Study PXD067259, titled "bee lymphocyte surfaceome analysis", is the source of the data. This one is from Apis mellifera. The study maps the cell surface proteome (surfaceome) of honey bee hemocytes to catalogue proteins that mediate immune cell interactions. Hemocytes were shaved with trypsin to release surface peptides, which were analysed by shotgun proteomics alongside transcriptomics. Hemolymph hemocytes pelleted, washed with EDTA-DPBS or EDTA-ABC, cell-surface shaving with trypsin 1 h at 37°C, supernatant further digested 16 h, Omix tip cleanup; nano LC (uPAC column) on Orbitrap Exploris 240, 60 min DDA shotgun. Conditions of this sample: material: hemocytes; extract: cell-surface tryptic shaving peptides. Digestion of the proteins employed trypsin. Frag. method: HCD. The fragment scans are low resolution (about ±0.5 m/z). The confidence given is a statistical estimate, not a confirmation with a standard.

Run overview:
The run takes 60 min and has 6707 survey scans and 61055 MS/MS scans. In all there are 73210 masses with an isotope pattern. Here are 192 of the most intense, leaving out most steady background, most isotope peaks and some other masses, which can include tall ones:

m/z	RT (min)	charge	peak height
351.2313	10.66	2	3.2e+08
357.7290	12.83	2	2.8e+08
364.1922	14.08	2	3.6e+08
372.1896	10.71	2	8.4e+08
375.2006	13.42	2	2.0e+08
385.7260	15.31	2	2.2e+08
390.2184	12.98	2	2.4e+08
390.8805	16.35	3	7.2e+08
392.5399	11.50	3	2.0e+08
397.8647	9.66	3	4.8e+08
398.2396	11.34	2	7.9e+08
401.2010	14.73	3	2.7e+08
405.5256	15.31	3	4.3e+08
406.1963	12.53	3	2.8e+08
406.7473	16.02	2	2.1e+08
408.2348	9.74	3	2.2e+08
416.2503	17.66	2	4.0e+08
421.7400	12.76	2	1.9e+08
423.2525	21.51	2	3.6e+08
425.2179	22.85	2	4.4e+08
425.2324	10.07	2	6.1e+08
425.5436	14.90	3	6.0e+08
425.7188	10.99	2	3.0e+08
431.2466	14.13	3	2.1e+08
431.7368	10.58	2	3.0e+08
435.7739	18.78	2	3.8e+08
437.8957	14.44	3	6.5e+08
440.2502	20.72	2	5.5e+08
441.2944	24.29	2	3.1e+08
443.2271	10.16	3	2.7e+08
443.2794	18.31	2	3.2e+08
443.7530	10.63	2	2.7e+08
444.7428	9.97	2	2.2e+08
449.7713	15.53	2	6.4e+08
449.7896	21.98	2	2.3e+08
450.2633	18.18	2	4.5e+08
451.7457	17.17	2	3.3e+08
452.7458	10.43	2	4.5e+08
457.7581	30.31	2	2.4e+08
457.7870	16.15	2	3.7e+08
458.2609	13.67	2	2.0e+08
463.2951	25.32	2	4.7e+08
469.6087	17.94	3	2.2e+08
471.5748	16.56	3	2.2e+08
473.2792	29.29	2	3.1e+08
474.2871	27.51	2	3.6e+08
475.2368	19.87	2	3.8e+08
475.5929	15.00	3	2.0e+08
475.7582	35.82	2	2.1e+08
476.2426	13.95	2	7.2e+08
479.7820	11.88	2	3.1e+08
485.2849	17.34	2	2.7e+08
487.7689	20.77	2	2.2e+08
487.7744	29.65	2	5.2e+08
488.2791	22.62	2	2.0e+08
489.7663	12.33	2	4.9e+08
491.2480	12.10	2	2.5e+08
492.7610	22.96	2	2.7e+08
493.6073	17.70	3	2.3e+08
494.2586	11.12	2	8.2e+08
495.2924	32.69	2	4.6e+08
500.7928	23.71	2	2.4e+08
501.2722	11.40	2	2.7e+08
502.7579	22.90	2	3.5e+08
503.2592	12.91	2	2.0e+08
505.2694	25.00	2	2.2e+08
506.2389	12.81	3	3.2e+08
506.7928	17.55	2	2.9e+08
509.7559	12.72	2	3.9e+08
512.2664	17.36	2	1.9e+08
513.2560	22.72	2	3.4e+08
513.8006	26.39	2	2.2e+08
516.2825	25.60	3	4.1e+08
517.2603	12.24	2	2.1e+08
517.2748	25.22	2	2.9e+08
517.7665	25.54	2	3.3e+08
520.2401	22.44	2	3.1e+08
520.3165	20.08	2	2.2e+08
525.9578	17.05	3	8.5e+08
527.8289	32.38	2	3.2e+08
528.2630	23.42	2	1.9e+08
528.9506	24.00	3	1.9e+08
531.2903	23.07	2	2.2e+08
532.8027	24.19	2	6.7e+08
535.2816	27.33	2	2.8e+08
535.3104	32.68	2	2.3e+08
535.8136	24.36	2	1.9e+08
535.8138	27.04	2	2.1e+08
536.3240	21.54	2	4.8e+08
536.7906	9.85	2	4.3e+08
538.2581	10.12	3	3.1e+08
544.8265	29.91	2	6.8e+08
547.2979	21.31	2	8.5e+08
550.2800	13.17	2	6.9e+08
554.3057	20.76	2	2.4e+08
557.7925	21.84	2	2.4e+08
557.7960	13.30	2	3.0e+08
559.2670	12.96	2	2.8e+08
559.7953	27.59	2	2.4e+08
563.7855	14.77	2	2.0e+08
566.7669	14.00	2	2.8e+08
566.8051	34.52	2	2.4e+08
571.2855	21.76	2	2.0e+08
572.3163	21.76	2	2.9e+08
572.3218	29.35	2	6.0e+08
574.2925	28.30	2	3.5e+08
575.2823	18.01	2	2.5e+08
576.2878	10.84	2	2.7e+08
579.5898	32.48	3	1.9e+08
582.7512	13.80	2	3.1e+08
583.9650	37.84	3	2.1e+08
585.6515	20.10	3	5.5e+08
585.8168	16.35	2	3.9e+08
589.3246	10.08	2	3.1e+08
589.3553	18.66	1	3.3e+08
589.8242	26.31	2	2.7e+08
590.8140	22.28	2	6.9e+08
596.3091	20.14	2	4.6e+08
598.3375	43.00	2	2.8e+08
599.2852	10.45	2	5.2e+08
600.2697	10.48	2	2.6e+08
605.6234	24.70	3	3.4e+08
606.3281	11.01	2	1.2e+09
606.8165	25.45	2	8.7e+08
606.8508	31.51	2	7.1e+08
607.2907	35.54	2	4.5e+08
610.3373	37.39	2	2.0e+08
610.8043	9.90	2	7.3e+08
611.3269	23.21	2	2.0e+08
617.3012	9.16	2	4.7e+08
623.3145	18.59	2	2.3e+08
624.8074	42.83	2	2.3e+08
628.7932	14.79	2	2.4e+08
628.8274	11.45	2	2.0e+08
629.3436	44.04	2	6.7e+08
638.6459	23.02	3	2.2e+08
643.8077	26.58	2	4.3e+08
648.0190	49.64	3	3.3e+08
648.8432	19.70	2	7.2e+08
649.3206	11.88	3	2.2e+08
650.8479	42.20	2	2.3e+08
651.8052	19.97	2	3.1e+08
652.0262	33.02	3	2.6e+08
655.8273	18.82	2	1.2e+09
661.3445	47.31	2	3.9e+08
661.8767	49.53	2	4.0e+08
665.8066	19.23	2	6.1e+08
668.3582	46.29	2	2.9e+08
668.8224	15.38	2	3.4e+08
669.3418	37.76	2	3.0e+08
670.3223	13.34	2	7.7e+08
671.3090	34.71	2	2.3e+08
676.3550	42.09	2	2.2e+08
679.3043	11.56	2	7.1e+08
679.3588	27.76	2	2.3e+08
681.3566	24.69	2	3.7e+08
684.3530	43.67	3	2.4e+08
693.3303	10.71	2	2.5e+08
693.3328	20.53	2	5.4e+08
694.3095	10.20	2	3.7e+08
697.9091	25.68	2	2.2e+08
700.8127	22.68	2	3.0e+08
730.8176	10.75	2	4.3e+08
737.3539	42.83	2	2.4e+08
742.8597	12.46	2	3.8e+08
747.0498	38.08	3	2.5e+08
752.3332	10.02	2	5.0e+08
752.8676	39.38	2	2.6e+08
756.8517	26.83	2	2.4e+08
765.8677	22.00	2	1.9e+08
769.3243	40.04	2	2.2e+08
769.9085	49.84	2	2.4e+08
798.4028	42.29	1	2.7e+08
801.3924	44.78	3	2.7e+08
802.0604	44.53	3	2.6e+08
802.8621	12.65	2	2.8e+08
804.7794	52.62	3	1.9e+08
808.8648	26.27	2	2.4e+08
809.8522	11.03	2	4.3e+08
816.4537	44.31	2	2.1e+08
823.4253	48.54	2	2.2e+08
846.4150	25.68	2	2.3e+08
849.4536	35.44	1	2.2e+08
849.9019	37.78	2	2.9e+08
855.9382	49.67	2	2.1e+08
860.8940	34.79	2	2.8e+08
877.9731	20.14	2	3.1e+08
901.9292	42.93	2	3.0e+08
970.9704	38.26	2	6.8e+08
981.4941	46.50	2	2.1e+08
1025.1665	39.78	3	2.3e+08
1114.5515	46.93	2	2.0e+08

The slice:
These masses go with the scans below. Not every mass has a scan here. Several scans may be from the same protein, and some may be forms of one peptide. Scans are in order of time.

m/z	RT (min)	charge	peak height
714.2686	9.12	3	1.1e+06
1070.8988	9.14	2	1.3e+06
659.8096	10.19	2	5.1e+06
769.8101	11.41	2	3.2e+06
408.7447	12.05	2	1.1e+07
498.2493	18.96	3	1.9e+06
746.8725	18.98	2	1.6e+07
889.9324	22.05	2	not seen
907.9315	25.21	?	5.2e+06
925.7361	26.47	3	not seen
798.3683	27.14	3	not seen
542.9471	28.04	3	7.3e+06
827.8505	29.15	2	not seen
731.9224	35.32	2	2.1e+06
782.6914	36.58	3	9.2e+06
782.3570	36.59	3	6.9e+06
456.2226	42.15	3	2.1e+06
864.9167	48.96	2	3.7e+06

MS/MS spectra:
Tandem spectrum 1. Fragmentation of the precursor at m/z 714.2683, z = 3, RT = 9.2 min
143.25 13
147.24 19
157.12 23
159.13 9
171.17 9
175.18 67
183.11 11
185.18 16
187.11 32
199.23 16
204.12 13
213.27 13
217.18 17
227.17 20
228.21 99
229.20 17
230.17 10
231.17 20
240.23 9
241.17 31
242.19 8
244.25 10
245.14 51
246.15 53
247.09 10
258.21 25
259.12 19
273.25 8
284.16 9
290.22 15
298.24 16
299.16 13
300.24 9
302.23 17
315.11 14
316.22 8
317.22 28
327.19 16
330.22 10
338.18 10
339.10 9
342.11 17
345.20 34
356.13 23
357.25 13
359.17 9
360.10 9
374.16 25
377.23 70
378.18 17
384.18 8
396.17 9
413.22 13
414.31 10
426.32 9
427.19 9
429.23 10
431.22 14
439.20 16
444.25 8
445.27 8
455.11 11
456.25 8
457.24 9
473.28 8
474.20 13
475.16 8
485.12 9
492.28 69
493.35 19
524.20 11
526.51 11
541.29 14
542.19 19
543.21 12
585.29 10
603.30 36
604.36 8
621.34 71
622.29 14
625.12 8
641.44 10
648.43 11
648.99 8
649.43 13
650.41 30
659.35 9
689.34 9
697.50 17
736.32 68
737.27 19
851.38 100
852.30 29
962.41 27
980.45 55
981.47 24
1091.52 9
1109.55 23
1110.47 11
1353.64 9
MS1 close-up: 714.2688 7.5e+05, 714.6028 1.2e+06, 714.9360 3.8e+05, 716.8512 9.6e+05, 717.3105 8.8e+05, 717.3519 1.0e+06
Proposed peptides:
* SSAVQEGEDEEEDDEDSDR (99%)
Protein: Chromodomain-helicase-DNA-binding protein Mi-2 homolog isoform X1 (552031, A0A7M7IIL5)
Peak identities:
- y7, 851.38
- b3-H2O, 228.21
- y5, 621.34
- y3, 377.23
- y4, 492.28
- y6, 736.32
- y1 or b2, 175.18
- y8, 980.45
- b3, 246.15
- y5-H2O, 603.30
- b4, 345.20
- y7 13C, 852.30
- a4, 317.22
- y8-H2O, 962.41
- y8 13C, 981.47
- b2-H2O or y1-H2O, 157.12
- y9, 1109.55
- y6 13C, 737.27
- y4 13C, 493.35
- a2, 147.24
- y3 13C, 378.18
- b4-H2O, 327.19
- y2, 290.22
- y5 13C, 622.29
- y9 13C, 1110.47
- b6-NH3, 585.29
- y7²⁺, 426.32
- b7, 659.35
- y11, 1353.64
- y5-H2O 13C, 604.36
- b5, 473.28
- y2-NH3, 273.25

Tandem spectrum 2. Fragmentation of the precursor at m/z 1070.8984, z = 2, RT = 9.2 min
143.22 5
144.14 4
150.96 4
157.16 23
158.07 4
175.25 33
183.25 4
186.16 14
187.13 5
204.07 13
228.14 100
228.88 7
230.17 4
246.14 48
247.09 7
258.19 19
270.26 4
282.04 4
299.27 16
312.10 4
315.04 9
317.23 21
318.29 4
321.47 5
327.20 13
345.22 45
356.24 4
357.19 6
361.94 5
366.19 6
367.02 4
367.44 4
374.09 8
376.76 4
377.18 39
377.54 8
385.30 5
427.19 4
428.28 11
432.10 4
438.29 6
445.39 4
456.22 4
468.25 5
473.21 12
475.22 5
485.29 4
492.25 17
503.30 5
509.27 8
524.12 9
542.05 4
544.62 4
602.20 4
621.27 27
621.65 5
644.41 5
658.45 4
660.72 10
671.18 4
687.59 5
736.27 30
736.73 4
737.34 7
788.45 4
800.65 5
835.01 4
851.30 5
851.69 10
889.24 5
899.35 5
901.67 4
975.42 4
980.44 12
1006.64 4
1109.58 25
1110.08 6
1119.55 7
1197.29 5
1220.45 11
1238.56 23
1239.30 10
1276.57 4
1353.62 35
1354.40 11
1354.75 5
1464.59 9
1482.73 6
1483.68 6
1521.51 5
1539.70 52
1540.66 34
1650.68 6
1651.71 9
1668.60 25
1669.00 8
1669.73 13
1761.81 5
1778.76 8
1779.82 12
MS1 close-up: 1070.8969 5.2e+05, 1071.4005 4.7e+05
Same neutral mass as scan 1, in a different charge state and at about the same time. The peaks in common include scan 1's y3, y4, y5, y6, y7, y8, y9 and y11.
Proposed peptides:
* SSAVQEGEDEEEDDEDSDR (99%)
Protein: Chromodomain-helicase-DNA-binding protein Mi-2 homolog isoform X1 (552031, A0A7M7IIL5)
Peak identities:
- b3-H2O, 228.14
- y13, 1539.70
- b3, 246.14
- b4, 345.22
- y3, 377.18
- y11, 1353.62
- y13 13C, 1540.66
- y1 or b2, 175.25
- y6, 736.27
- y5, 621.27
- y9, 1109.58
- y14, 1668.60
- b2-H2O or y1-H2O, 157.16
- y10, 1238.56
- a4, 317.23
- y4, 492.25
- b4-H2O, 327.20
- b5, 473.21
- y8, 980.44
- y10-H2O, 1220.45
- y12-H2O, 1464.59
- y14-NH3, 1651.71
- y15-H2O, 1778.76
- y12, 1482.73
- y12 13C, 1483.68
- y14-H2O, 1650.68
- y4-NH3, 475.22
- y7, 851.30
- y13-H2O, 1521.51
- b6, 602.20
- b5-NH3, 456.22
- y14²⁺, 835.01
- b8, 788.45
- a5, 445.39

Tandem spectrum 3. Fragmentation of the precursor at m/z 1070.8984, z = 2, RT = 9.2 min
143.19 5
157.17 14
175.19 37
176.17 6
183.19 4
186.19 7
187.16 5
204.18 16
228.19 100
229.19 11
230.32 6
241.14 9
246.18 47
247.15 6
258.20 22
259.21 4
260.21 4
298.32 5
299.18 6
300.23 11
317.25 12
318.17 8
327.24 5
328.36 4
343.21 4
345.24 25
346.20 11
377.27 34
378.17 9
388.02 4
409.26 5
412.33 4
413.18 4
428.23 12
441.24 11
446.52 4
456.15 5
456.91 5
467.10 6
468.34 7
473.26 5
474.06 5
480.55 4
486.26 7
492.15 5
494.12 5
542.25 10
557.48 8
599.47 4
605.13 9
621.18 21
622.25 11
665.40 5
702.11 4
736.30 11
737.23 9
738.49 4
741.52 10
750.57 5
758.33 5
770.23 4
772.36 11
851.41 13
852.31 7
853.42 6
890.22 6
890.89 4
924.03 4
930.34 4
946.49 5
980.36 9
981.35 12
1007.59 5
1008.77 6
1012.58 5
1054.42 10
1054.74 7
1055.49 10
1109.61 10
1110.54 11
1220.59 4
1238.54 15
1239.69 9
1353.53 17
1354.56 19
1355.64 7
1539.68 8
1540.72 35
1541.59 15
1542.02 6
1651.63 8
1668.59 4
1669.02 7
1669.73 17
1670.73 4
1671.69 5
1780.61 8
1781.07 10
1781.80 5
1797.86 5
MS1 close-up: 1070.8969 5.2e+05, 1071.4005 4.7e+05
The same precursor as scan 2 and at about the same time. Shared peaks include that scan's y6, y7, y8, y9, y10, y11, y13 and y14.
Proposed peptides:
* SSAVQEGEDEEEDDEDSDR (99%)
Protein: Chromodomain-helicase-DNA-binding protein Mi-2 homolog isoform X1 (552031, A0A7M7IIL5)
Peak identities:
- b3-H2O, 228.19
- b3, 246.18
- y1, 175.19
- y3, 377.27
- b4, 345.24
- y5, 621.18
- y11, 1353.53
- y10, 1238.54
- b2-H2O or y1-H2O, 157.17
- y7, 851.41
- a4, 317.25
- y6, 736.30
- y9, 1109.61
- y10 13C, 1239.69
- y8, 980.36
- y3 13C, 378.17
- y14-NH3, 1651.63
- y13, 1539.68
- y7 13C, 852.31
- y4, 492.15
- b4-H2O, 327.24
- b5-NH3, 456.15
- b5, 473.26
- y10-H2O, 1220.59
- y14, 1668.59

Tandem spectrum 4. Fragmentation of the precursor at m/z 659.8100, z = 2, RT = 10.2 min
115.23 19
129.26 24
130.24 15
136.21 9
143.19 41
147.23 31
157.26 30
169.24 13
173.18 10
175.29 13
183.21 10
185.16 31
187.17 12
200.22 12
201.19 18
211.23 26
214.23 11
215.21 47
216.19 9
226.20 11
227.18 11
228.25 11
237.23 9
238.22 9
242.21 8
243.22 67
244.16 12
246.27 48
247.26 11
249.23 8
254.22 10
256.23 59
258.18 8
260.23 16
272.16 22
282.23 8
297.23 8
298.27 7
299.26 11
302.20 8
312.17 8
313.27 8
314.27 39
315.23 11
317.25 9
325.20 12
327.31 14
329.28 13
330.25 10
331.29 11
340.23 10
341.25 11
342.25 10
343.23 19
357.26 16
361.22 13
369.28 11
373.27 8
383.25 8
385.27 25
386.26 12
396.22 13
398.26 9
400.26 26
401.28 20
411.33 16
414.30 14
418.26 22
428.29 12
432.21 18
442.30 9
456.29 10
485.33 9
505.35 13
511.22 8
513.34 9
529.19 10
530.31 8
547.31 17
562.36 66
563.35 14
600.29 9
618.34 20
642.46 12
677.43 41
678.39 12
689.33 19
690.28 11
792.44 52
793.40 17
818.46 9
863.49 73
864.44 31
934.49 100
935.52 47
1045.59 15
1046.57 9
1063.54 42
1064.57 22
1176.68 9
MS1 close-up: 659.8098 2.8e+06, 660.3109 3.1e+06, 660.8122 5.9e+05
Proposed peptides:
* AALEAADDGSGDVK (99%)
Protein: 2-oxoglutarate dehydrogenase, mitochondrial (LOC408286, A0A7M7MPY4)
Peak identities:
- y10, 934.49
- y9, 863.49
- y6, 562.36
- b3, 256.23
- y8, 792.44
- y2, 246.27
- y10 13C, 935.52
- y11, 1063.54
- y7, 677.43
- b2, 143.19
- y9 13C, 864.44
- y1, 147.23
- y4-H2O, 400.26
- b4, 385.27
- y4, 418.26
- y11 13C, 1064.57
- a2, 115.23
- y3-H2O, 343.23
- y8 13C, 793.40
- a4, 357.26
- y6 13C, 563.35
- y5, 505.35
- y3, 361.22
- b7, 642.46
- y7 13C, 678.39
- a5, 428.29
- b5, 456.29
- y12, 1176.68

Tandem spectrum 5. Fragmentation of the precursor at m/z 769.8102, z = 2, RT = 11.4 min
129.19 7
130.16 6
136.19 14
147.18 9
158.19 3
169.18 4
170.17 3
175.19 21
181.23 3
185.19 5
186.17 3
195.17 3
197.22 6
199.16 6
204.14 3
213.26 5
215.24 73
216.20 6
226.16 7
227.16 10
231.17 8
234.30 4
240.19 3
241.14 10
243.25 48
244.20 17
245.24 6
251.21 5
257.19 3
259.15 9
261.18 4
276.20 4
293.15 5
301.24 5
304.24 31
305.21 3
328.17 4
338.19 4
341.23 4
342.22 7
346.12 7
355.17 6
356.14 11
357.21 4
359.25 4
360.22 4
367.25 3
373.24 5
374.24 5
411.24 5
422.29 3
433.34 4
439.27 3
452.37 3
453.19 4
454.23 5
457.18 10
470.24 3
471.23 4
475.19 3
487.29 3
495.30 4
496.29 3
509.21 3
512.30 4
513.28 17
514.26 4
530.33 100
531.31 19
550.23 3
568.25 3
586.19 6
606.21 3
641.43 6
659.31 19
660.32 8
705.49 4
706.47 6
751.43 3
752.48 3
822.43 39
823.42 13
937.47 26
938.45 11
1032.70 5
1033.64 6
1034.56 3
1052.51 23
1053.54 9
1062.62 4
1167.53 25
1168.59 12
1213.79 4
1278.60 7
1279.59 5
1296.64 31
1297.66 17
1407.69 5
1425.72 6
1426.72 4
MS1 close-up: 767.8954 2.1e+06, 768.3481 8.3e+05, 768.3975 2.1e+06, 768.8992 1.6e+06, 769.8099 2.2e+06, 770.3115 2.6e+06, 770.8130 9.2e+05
Proposed peptides:
* LEEDDDYEPEER (99%)
Protein: Chromodomain-helicase-DNA-binding protein Mi-2 homolog isoform X1 (552031, A0A7M7IIL5)
Peak identities:
- y4, 530.33
- a2, 215.24
- b2, 243.25
- y6, 822.43
- y2, 304.24
- y10, 1296.64
- y7, 937.47
- y9, 1167.53
- y8, 1052.51
- y1, 175.19
- y4 13C, 531.31
- y5, 659.31
- y4-NH3, 513.28
- y10 13C, 1297.66
- imm(Y), 136.19
- y6 13C, 823.42
- y9 13C, 1168.59
- y7 13C, 938.45
- y8 13C, 1053.54
- y5 13C, 660.32
- y10-H2O, 1278.60
- y5-H2O, 641.43
- y11, 1425.72
- y4-NH3 13C, 514.26
- y11 13C, 1426.72
- y3, 433.34
- y4-H2O, 512.30
- b4, 487.29
- y1-NH3, 158.19

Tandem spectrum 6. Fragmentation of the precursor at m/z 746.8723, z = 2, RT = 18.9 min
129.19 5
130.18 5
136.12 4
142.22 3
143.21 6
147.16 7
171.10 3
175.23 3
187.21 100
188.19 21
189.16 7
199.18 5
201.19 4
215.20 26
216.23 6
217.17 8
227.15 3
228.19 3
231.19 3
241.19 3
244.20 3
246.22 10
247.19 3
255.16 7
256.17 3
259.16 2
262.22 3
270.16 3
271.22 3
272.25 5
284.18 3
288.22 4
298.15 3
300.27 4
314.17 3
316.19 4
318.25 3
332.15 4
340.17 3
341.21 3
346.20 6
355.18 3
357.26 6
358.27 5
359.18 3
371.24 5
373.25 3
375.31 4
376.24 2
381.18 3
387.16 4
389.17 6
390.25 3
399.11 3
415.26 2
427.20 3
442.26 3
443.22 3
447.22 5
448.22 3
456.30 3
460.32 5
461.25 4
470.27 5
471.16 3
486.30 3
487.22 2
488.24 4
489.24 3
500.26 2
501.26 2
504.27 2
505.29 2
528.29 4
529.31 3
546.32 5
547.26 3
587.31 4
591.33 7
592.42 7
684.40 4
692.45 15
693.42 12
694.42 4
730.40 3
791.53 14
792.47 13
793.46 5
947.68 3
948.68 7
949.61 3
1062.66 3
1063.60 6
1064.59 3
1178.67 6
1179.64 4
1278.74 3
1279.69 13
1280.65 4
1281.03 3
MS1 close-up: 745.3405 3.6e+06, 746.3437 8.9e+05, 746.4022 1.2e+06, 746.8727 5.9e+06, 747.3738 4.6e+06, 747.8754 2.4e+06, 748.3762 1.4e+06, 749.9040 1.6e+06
Proposed peptides:
* TLTDDGVVTSEEVK (99%)
Protein: 2-oxoglutarate dehydrogenase, mitochondrial (LOC408286, A0A7M7MPY4)
Peak identities:
- a2, 187.21
- b2, 215.20
- y6, 692.45
- y7, 791.53
- y2, 246.22
- y5, 591.33
- y1, 147.16
- y3-H2O, 357.26
- y1-H2O, 129.19
- b5, 546.32
- a3, 288.22
- b3, 316.19
- b7-H2O, 684.40
- b5-H2O, 528.29
- y3, 375.31
- y10, 1062.66
- y4-H2O, 486.30
- y12, 1278.74
- b3-H2O, 298.15
- y4, 504.27

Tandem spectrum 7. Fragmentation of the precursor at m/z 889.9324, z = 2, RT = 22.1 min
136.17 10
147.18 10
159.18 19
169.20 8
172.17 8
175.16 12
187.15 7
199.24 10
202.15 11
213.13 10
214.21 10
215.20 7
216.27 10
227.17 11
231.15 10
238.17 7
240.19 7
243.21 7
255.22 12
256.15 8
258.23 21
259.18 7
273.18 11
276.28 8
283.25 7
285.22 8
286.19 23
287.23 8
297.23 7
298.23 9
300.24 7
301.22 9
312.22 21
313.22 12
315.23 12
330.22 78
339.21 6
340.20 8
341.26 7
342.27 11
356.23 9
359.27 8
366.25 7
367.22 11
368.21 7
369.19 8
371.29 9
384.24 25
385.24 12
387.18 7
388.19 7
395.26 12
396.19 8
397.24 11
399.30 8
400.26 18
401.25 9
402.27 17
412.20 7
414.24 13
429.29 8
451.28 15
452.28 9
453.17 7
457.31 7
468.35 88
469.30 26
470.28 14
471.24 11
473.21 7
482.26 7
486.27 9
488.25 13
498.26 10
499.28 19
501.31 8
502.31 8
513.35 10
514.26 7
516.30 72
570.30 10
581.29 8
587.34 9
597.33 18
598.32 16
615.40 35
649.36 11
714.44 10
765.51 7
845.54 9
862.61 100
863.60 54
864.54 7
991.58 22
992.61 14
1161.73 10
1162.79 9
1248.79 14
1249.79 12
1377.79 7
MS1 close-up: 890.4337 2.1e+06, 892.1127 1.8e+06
Proposed peptides:
* GNTEESGIEPPAEPPVR (99%)
Protein: Chromodomain-helicase-DNA-binding protein Mi-2 homolog isoform X1 (552031, A0A7M7IIL5)
Peak identities:
- y8, 862.61
- y4, 468.35
- y8 13C, 863.60
- y4 13C, 469.30
- b4-H2O, 384.24
- y9, 991.58
- y5, 597.33
- b4, 402.27
- y12, 1248.79
- y9 13C, 992.61
- y12 13C, 1249.79
- y1, 175.16
- b3-H2O, 255.22
- b3, 273.18
- b5-H2O, 513.35
- y11, 1161.73
- y8-NH3, 845.54
- y11 13C, 1162.79
- y3, 371.29
- b2, 172.17
- y7, 765.51
- y13, 1377.79

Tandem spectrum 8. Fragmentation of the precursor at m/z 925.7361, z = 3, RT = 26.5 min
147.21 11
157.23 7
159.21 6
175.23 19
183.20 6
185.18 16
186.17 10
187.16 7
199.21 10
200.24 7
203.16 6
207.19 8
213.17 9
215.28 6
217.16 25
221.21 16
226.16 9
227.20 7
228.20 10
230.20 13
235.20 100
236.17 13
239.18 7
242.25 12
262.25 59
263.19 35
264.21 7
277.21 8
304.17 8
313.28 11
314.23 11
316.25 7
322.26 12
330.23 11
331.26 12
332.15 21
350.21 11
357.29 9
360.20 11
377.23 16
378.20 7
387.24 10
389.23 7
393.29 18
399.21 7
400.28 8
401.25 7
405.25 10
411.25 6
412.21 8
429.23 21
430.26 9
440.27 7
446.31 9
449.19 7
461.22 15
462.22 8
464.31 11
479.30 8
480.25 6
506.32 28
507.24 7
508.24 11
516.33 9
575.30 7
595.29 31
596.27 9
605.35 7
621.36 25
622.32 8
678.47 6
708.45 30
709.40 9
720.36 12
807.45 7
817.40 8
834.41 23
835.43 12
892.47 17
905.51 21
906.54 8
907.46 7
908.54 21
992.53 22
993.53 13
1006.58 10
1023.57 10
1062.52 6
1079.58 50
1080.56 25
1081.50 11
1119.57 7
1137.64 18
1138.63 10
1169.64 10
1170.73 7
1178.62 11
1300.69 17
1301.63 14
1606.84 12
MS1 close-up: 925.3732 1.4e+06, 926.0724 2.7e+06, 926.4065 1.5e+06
Proposed peptides:
* DFSELNPHTQPDTDVSSANVDEDSR (99%)
Protein: Chromodomain-helicase-DNA-binding protein Mi-2 homolog isoform X1 (552031, A0A7M7IIL5)
Peak identities:
- a2, 235.20
- y2, 262.25
- y10, 1079.58
- y4, 506.32
- y10 13C, 1080.56
- y5, 621.36
- y7, 834.41
- y9, 992.53
- y8, 905.51
- b3-H2O, 332.15
- y1, 175.23
- b16²⁺, 892.47
- y3, 377.23
- b4-H2O, 461.22
- y9 13C, 993.53
- y6, 720.36
- a3, 322.26
- y7 13C, 835.43
- y15, 1606.84
- b3, 350.21
- y3-NH3, 360.20
- y11, 1178.62
- b10, 1169.64
- b9-H2O, 1023.57
- y8 13C, 906.54
- y7-NH3, 817.40
- y5 13C, 622.32
- b4, 479.30
- b10 13C, 1170.73
- y1-H2O, 157.23
- y4 13C, 507.24
- y10-NH3, 1062.52
- a6, 678.47

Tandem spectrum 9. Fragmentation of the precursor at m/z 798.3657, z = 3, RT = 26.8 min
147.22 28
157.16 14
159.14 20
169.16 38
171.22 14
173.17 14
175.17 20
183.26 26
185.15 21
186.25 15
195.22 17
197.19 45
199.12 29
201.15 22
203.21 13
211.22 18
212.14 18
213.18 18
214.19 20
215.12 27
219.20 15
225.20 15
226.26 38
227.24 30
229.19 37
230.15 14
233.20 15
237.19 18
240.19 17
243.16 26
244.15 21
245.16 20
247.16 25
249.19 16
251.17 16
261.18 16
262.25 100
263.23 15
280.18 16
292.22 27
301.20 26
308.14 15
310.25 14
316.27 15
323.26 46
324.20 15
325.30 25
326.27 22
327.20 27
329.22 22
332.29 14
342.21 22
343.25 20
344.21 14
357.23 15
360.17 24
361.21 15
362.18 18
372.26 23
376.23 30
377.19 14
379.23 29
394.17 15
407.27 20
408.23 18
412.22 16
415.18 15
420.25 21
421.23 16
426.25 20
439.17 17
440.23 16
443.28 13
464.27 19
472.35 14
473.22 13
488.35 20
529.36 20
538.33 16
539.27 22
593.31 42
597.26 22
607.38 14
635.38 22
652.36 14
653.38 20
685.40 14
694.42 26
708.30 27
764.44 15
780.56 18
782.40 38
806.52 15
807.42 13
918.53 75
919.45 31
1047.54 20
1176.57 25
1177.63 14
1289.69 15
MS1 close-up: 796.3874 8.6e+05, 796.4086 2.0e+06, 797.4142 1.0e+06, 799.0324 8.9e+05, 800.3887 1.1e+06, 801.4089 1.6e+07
Proposed peptides:
* KYDMDEPPKLEEPLDESDSR (99%)
Protein: Chromodomain-helicase-DNA-binding protein Mi-2 homolog isoform X1 (552031, A0A7M7IIL5)
Peak identities:
- y2, 262.25
- y8, 918.53
- y5, 593.31
- b6, 782.40
- y8 13C, 919.45
- a3, 379.23
- b5²⁺, 327.20
- y6, 708.30
- b2, 292.22
- y10, 1176.57
- y3-NH3, 360.17
- y9, 1047.54
- b3, 407.27
- b5, 653.38
- y1, 175.17
- y4, 464.27
- b4, 538.33
- y14²⁺, 806.52
- y11, 1289.69
- y1-H2O, 157.16
- y10 13C, 1177.63

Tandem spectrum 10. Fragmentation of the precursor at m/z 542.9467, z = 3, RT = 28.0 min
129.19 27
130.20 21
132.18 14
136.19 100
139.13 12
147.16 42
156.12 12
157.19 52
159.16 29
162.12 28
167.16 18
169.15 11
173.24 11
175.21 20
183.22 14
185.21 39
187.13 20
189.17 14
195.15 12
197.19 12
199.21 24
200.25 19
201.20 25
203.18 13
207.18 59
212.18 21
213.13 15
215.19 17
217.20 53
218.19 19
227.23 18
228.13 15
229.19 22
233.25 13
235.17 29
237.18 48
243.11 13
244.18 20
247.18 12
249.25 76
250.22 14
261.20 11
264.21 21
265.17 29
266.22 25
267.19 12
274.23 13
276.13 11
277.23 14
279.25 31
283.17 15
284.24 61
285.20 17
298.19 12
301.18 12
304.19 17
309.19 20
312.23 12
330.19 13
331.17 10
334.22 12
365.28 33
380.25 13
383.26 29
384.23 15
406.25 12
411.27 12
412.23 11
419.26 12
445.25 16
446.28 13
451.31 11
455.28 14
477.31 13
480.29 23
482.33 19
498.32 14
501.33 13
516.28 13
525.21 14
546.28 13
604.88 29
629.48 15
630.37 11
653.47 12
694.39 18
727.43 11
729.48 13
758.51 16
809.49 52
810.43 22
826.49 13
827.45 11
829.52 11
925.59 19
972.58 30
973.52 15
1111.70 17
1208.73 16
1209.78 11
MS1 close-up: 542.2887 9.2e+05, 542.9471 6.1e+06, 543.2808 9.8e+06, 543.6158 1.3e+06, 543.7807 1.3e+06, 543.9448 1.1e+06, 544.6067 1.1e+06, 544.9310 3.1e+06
Proposed peptides:
* FSSPPPNAAEFVVHK (99%)
Protein: 2-oxoglutarate dehydrogenase, mitochondrial (LOC408286, A0A7M7MPY4)
Peak identities:
- y2, 284.24
- a2, 207.18
- b2-H2O, 217.20
- y1, 147.16
- y3-H2O, 365.28
- y3, 383.26
- y11²⁺, 604.88
- b2, 235.17
- y1-H2O, 129.19
- y4, 482.33
- b3-H2O, 304.19
- y10, 1111.70
- y11, 1208.73
- y6, 758.51
- y5, 629.48
- b5-H2O, 498.32
- b5, 516.28
- y12²⁺, 653.47
- b4, 419.26
- b7, 727.43
- y11 13C, 1209.78
- y7, 829.52

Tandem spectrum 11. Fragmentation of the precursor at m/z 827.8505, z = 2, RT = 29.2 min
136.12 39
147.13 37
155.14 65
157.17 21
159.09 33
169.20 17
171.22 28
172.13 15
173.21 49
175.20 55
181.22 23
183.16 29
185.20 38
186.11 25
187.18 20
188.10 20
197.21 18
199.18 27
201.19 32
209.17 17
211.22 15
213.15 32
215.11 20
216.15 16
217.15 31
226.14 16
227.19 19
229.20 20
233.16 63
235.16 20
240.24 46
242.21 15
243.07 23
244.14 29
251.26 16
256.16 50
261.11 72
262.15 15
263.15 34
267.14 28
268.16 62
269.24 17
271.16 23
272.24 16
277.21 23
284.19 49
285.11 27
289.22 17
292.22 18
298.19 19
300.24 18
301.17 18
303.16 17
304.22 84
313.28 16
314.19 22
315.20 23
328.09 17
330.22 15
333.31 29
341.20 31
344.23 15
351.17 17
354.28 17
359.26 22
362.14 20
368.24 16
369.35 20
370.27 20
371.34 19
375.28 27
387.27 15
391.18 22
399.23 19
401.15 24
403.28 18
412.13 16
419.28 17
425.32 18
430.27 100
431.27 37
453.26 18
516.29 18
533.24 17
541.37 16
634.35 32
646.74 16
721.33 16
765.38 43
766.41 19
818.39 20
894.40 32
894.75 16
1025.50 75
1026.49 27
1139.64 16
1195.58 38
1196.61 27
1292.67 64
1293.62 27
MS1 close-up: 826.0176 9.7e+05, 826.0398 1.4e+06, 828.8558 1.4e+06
Proposed peptides:
* METPGIMEMTNDER via the M+1 peak (99%)
Protein: 2-oxoglutarate dehydrogenase, mitochondrial (LOC408286, A0A7M7MPY4)
Peak identities:
- y2, 304.22
- y8, 1025.50
- b2, 261.11
- y11, 1292.67
- a2, 233.16
- y1, 175.20
- y6, 765.38
- y10, 1195.58
- y7, 894.40
- y5, 634.35
- y11 13C, 1293.62
- y8 13C, 1026.49
- y10 13C, 1196.61
- b2-H2O, 243.07
- y1-H2O, 157.17
- b3, 362.14
- parent-H2O²⁺, 818.39
- y6 13C, 766.41
- b5, 516.29
- y3, 419.28
- y4, 533.24
- b3-H2O, 344.23

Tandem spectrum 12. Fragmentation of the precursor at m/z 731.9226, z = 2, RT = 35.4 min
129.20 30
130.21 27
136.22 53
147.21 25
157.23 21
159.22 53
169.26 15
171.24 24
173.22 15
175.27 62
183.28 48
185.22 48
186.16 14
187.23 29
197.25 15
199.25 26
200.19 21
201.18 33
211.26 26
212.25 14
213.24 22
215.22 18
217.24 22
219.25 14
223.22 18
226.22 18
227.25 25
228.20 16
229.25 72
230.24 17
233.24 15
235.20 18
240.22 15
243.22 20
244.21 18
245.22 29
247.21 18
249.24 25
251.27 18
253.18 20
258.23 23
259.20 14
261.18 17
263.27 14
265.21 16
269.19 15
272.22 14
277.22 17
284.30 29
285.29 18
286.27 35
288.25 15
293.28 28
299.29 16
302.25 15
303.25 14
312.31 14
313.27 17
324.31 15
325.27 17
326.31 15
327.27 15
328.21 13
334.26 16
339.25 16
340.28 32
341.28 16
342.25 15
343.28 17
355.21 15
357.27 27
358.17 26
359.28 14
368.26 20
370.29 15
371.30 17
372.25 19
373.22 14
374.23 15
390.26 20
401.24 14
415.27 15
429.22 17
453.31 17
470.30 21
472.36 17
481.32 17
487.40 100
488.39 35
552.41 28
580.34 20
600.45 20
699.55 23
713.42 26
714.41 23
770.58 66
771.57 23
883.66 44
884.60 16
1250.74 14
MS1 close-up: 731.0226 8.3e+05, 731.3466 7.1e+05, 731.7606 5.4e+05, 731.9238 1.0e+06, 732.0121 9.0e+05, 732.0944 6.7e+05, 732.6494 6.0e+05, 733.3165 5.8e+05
Proposed peptides:
* VIDDHLAVQAIIR (99%)
Protein: 2-oxoglutarate dehydrogenase, mitochondrial (LOC408286, A0A7M7MPY4)
Peak identities:
- y7, 770.58
- y1, 175.27
- a2, 185.22
- y8, 883.66
- a5, 552.41
- y7 13C, 771.57
- y6, 699.55
- b2, 213.24
- y1-H2O, 157.23
- b5, 580.34
- y5, 600.45
- y4, 472.36
- y8 13C, 884.60
- a4, 415.27
- y2, 288.25
- y3, 401.24
- y11, 1250.74

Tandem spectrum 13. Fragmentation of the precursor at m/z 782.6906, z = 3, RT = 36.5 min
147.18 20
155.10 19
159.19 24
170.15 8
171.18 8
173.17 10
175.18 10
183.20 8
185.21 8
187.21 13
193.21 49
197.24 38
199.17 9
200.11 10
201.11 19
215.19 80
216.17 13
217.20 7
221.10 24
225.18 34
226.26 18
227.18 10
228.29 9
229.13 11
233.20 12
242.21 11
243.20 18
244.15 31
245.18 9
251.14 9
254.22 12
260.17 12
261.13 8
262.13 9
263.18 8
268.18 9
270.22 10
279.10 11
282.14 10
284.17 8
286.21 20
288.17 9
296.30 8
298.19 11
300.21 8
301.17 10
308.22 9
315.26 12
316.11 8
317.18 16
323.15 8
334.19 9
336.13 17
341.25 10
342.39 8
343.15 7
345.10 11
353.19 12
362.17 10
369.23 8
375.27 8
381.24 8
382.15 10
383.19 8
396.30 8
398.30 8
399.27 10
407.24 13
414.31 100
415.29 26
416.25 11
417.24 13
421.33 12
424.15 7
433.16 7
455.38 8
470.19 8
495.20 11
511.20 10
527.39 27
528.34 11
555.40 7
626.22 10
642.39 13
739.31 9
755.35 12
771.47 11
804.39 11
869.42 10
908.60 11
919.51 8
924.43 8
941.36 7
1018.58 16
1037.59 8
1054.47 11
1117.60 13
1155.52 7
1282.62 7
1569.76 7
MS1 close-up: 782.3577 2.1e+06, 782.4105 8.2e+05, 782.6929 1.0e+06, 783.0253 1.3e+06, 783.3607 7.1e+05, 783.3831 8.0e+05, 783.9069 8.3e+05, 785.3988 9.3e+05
Proposed peptides:
* ELGYDQATWEDEHEDIPGLK via the M+1 peak (99%)
Protein: Chromodomain-helicase-DNA-binding protein Mi-2 homolog isoform X1 (552031, A0A7M7IIL5)
Peak identities:
- y4, 414.31
- a2, 215.19
- b2-H2O, 225.18
- y5, 527.39
- y4 13C, 415.29
- y1, 147.18
- b2, 243.20
- y3, 317.18
- y6, 642.39
- y2, 260.17
- y5 13C, 528.34
- y7, 771.47
- y2-H2O, 242.21
- y8, 908.60
- b3-H2O, 282.14
- y9, 1037.59
- b3, 300.21
- y4-H2O, 396.30

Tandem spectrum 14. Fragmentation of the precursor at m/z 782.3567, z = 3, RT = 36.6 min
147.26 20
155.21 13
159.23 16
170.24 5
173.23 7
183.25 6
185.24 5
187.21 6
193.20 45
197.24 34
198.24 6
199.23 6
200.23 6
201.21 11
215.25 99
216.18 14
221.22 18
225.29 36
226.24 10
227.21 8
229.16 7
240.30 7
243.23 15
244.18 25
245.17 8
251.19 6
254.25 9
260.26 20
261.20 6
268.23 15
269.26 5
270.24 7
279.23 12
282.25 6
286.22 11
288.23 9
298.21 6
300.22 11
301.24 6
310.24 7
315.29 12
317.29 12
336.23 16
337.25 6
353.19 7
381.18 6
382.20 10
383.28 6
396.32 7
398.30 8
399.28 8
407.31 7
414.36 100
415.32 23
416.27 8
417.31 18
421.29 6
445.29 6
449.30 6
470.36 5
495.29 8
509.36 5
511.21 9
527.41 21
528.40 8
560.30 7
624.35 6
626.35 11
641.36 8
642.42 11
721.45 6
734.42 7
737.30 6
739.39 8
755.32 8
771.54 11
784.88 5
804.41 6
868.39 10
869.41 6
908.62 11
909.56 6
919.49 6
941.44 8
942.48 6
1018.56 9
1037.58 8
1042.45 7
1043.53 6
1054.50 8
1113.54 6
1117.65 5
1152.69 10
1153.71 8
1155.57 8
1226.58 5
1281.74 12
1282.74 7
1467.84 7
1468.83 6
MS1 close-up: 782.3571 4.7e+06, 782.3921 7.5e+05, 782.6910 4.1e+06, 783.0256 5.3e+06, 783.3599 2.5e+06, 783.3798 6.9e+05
Proposed peptides:
* ELGYDQATWEDEHEDIPGLK (99%)
Protein: Chromodomain-helicase-DNA-binding protein Mi-2 homolog isoform X1 (552031, A0A7M7IIL5)
Peak identities:
- y4, 414.36
- a2, 215.25
- b2-H2O, 225.29
- y4 13C, 415.32
- y5, 527.41
- y2, 260.26
- y1, 147.26
- imm(W), 159.23
- b2, 243.23
- y3, 317.29
- y11, 1281.74
- b3, 300.22
- y8, 908.62
- y6, 642.42
- y7, 771.54
- y10, 1152.69
- y19³⁺, 739.39
- y9, 1037.58
- y5 13C, 528.40
- y10 13C, 1153.71
- y11²⁺, 641.36
- y12²⁺, 734.42
- y4-H2O, 396.32
- y11 13C, 1282.74
- b5-H2O, 560.30
- y12, 1467.84
- y8 13C, 909.56
- y12 13C, 1468.83
- b3-H2O, 282.25
- b4-H2O, 445.29
- y13²⁺, 784.88

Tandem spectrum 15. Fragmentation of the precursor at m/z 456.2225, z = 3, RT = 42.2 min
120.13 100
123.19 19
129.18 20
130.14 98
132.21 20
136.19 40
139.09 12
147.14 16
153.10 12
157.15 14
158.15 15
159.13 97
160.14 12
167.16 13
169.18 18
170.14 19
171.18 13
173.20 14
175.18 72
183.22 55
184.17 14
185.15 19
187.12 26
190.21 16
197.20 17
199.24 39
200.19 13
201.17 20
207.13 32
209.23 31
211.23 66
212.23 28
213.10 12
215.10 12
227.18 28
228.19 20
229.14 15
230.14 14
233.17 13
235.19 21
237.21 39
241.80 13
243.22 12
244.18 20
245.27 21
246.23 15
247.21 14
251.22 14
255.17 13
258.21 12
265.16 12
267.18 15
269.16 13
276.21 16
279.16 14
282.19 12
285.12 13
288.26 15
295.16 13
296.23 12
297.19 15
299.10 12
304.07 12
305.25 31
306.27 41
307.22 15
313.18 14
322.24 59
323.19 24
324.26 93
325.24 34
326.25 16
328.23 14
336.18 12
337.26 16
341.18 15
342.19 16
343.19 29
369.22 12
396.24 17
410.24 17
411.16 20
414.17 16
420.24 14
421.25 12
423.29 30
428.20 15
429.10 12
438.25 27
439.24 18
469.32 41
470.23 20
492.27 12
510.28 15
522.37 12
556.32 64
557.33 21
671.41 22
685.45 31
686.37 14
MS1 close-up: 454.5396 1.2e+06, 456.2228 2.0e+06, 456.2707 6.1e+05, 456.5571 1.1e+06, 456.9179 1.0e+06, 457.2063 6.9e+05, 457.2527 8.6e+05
Proposed peptides:
* SVHVSWDSFFR (99%)
Protein: 2-oxoglutarate dehydrogenase, mitochondrial (LOC408286, A0A7M7MPY4)
Peak identities:
- imm(F), 120.13
- imm(W), 159.13
- b3, 324.26
- y1, 175.18
- y4, 556.32
- y2, 322.24
- y3, 469.32
- b4, 423.29
- b2, 187.12
- y5, 671.41
- y4 13C, 557.33
- b2-H2O, 169.18
- b5, 510.28
- y8²⁺, 522.37
- y5²⁺, 336.18

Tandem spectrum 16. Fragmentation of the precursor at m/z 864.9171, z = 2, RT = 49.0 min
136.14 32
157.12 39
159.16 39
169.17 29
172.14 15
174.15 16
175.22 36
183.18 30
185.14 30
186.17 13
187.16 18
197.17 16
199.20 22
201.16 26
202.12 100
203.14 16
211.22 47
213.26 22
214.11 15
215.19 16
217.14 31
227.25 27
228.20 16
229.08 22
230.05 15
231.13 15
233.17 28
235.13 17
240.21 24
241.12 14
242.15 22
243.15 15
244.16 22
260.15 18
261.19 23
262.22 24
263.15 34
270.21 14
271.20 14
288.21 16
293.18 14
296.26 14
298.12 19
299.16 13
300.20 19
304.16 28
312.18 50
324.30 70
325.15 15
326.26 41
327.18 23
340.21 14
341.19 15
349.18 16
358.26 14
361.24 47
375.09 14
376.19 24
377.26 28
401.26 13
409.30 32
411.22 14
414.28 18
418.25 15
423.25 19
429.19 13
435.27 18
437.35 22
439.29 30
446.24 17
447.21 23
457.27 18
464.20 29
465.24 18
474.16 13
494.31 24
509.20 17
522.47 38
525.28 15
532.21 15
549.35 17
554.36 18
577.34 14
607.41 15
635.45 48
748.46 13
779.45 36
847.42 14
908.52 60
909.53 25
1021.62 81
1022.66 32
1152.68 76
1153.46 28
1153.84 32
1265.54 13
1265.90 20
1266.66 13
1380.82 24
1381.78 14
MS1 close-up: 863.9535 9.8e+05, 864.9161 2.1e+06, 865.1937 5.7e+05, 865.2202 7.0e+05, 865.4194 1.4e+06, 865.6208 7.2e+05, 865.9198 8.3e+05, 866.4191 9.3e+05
Proposed peptides:
* SNFDLMLENTEFLR (99%)
Protein: 2-oxoglutarate dehydrogenase, mitochondrial (LOC408286, A0A7M7MPY4)
Peak identities:
- b2, 202.12
- y8, 1021.62
- y9, 1152.68
- y7, 908.52
- y1-H2O, 157.12
- y1, 175.22
- y6, 779.45
- y8 13C, 1022.66
- b2-NH3, 185.14
- b4, 464.20
- y7 13C, 909.53
- y11, 1380.82
- b4-NH3, 447.21
- y3, 435.27
- b4-H2O, 446.24
- a5, 549.35
- b3, 349.18
- a2, 174.15
- y2, 288.21
- y2-NH3, 271.20
- y2-H2O, 270.21
- b5, 577.34
- y11 13C, 1381.78

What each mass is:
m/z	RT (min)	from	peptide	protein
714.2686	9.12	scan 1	SSAVQEGEDEEEDDEDSDR	Chromodomain-helicase-DNA-binding protein Mi-2 homolog isoform X1 (A0A7M7IIL5)
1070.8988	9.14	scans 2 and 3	SSAVQEGEDEEEDDEDSDR	Chromodomain-helicase-DNA-binding protein Mi-2 homolog isoform X1 (A0A7M7IIL5)
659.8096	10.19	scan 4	AALEAADDGSGDVK	2-oxoglutarate dehydrogenase, mitochondrial (A0A7M7MPY4)
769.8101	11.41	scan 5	LEEDDDYEPEER	Chromodomain-helicase-DNA-binding protein Mi-2 homolog isoform X1 (A0A7M7IIL5)
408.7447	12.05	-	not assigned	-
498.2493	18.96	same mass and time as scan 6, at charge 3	TLTDDGVVTSEEVK	2-oxoglutarate dehydrogenase, mitochondrial (A0A7M7MPY4)
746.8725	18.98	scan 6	TLTDDGVVTSEEVK	2-oxoglutarate dehydrogenase, mitochondrial (A0A7M7MPY4)
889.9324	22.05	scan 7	GNTEESGIEPPAEPPVR	Chromodomain-helicase-DNA-binding protein Mi-2 homolog isoform X1 (A0A7M7IIL5)
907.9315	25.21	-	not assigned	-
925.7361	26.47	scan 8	DFSELNPHTQPDTDVSSANVDEDSR	Chromodomain-helicase-DNA-binding protein Mi-2 homolog isoform X1 (A0A7M7IIL5)
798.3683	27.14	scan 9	KYDMDEPPKLEEPLDESDSR	Chromodomain-helicase-DNA-binding protein Mi-2 homolog isoform X1 (A0A7M7IIL5)
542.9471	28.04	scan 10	FSSPPPNAAEFVVHK	2-oxoglutarate dehydrogenase, mitochondrial (A0A7M7MPY4)
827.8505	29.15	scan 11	METPGIMEMTNDER via the M+1 peak	2-oxoglutarate dehydrogenase, mitochondrial (A0A7M7MPY4)
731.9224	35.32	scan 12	VIDDHLAVQAIIR	2-oxoglutarate dehydrogenase, mitochondrial (A0A7M7MPY4)
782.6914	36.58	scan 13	ELGYDQATWEDEHEDIPGLK via the M+1 peak	Chromodomain-helicase-DNA-binding protein Mi-2 homolog isoform X1 (A0A7M7IIL5)
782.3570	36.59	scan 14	ELGYDQATWEDEHEDIPGLK	Chromodomain-helicase-DNA-binding protein Mi-2 homolog isoform X1 (A0A7M7IIL5)
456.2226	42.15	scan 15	SVHVSWDSFFR	2-oxoglutarate dehydrogenase, mitochondrial (A0A7M7MPY4)
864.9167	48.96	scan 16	SNFDLMLENTEFLR	2-oxoglutarate dehydrogenase, mitochondrial (A0A7M7MPY4)

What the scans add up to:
- Scans 1, 2, 3, 5, 7, 8, 9, 13 and 14: 6 peptides of Chromodomain-helicase-DNA-binding protein Mi-2 homolog isoform X1 (552031, A0A7M7IIL5). These scans cover residues 43-54, 198-222, 229-247, 318-334, 550-569 and 625-644 of its 1977 residues.
- Scans 4, 6, 10, 11, 12, 15 and 16: 7 peptides of 2-oxoglutarate dehydrogenase, mitochondrial (LOC408286, A0A7M7MPY4). These scans cover residues 80-90, 138-150, 254-267, 350-363, 558-571, 633-647 and 883-896 of its 1072 residues.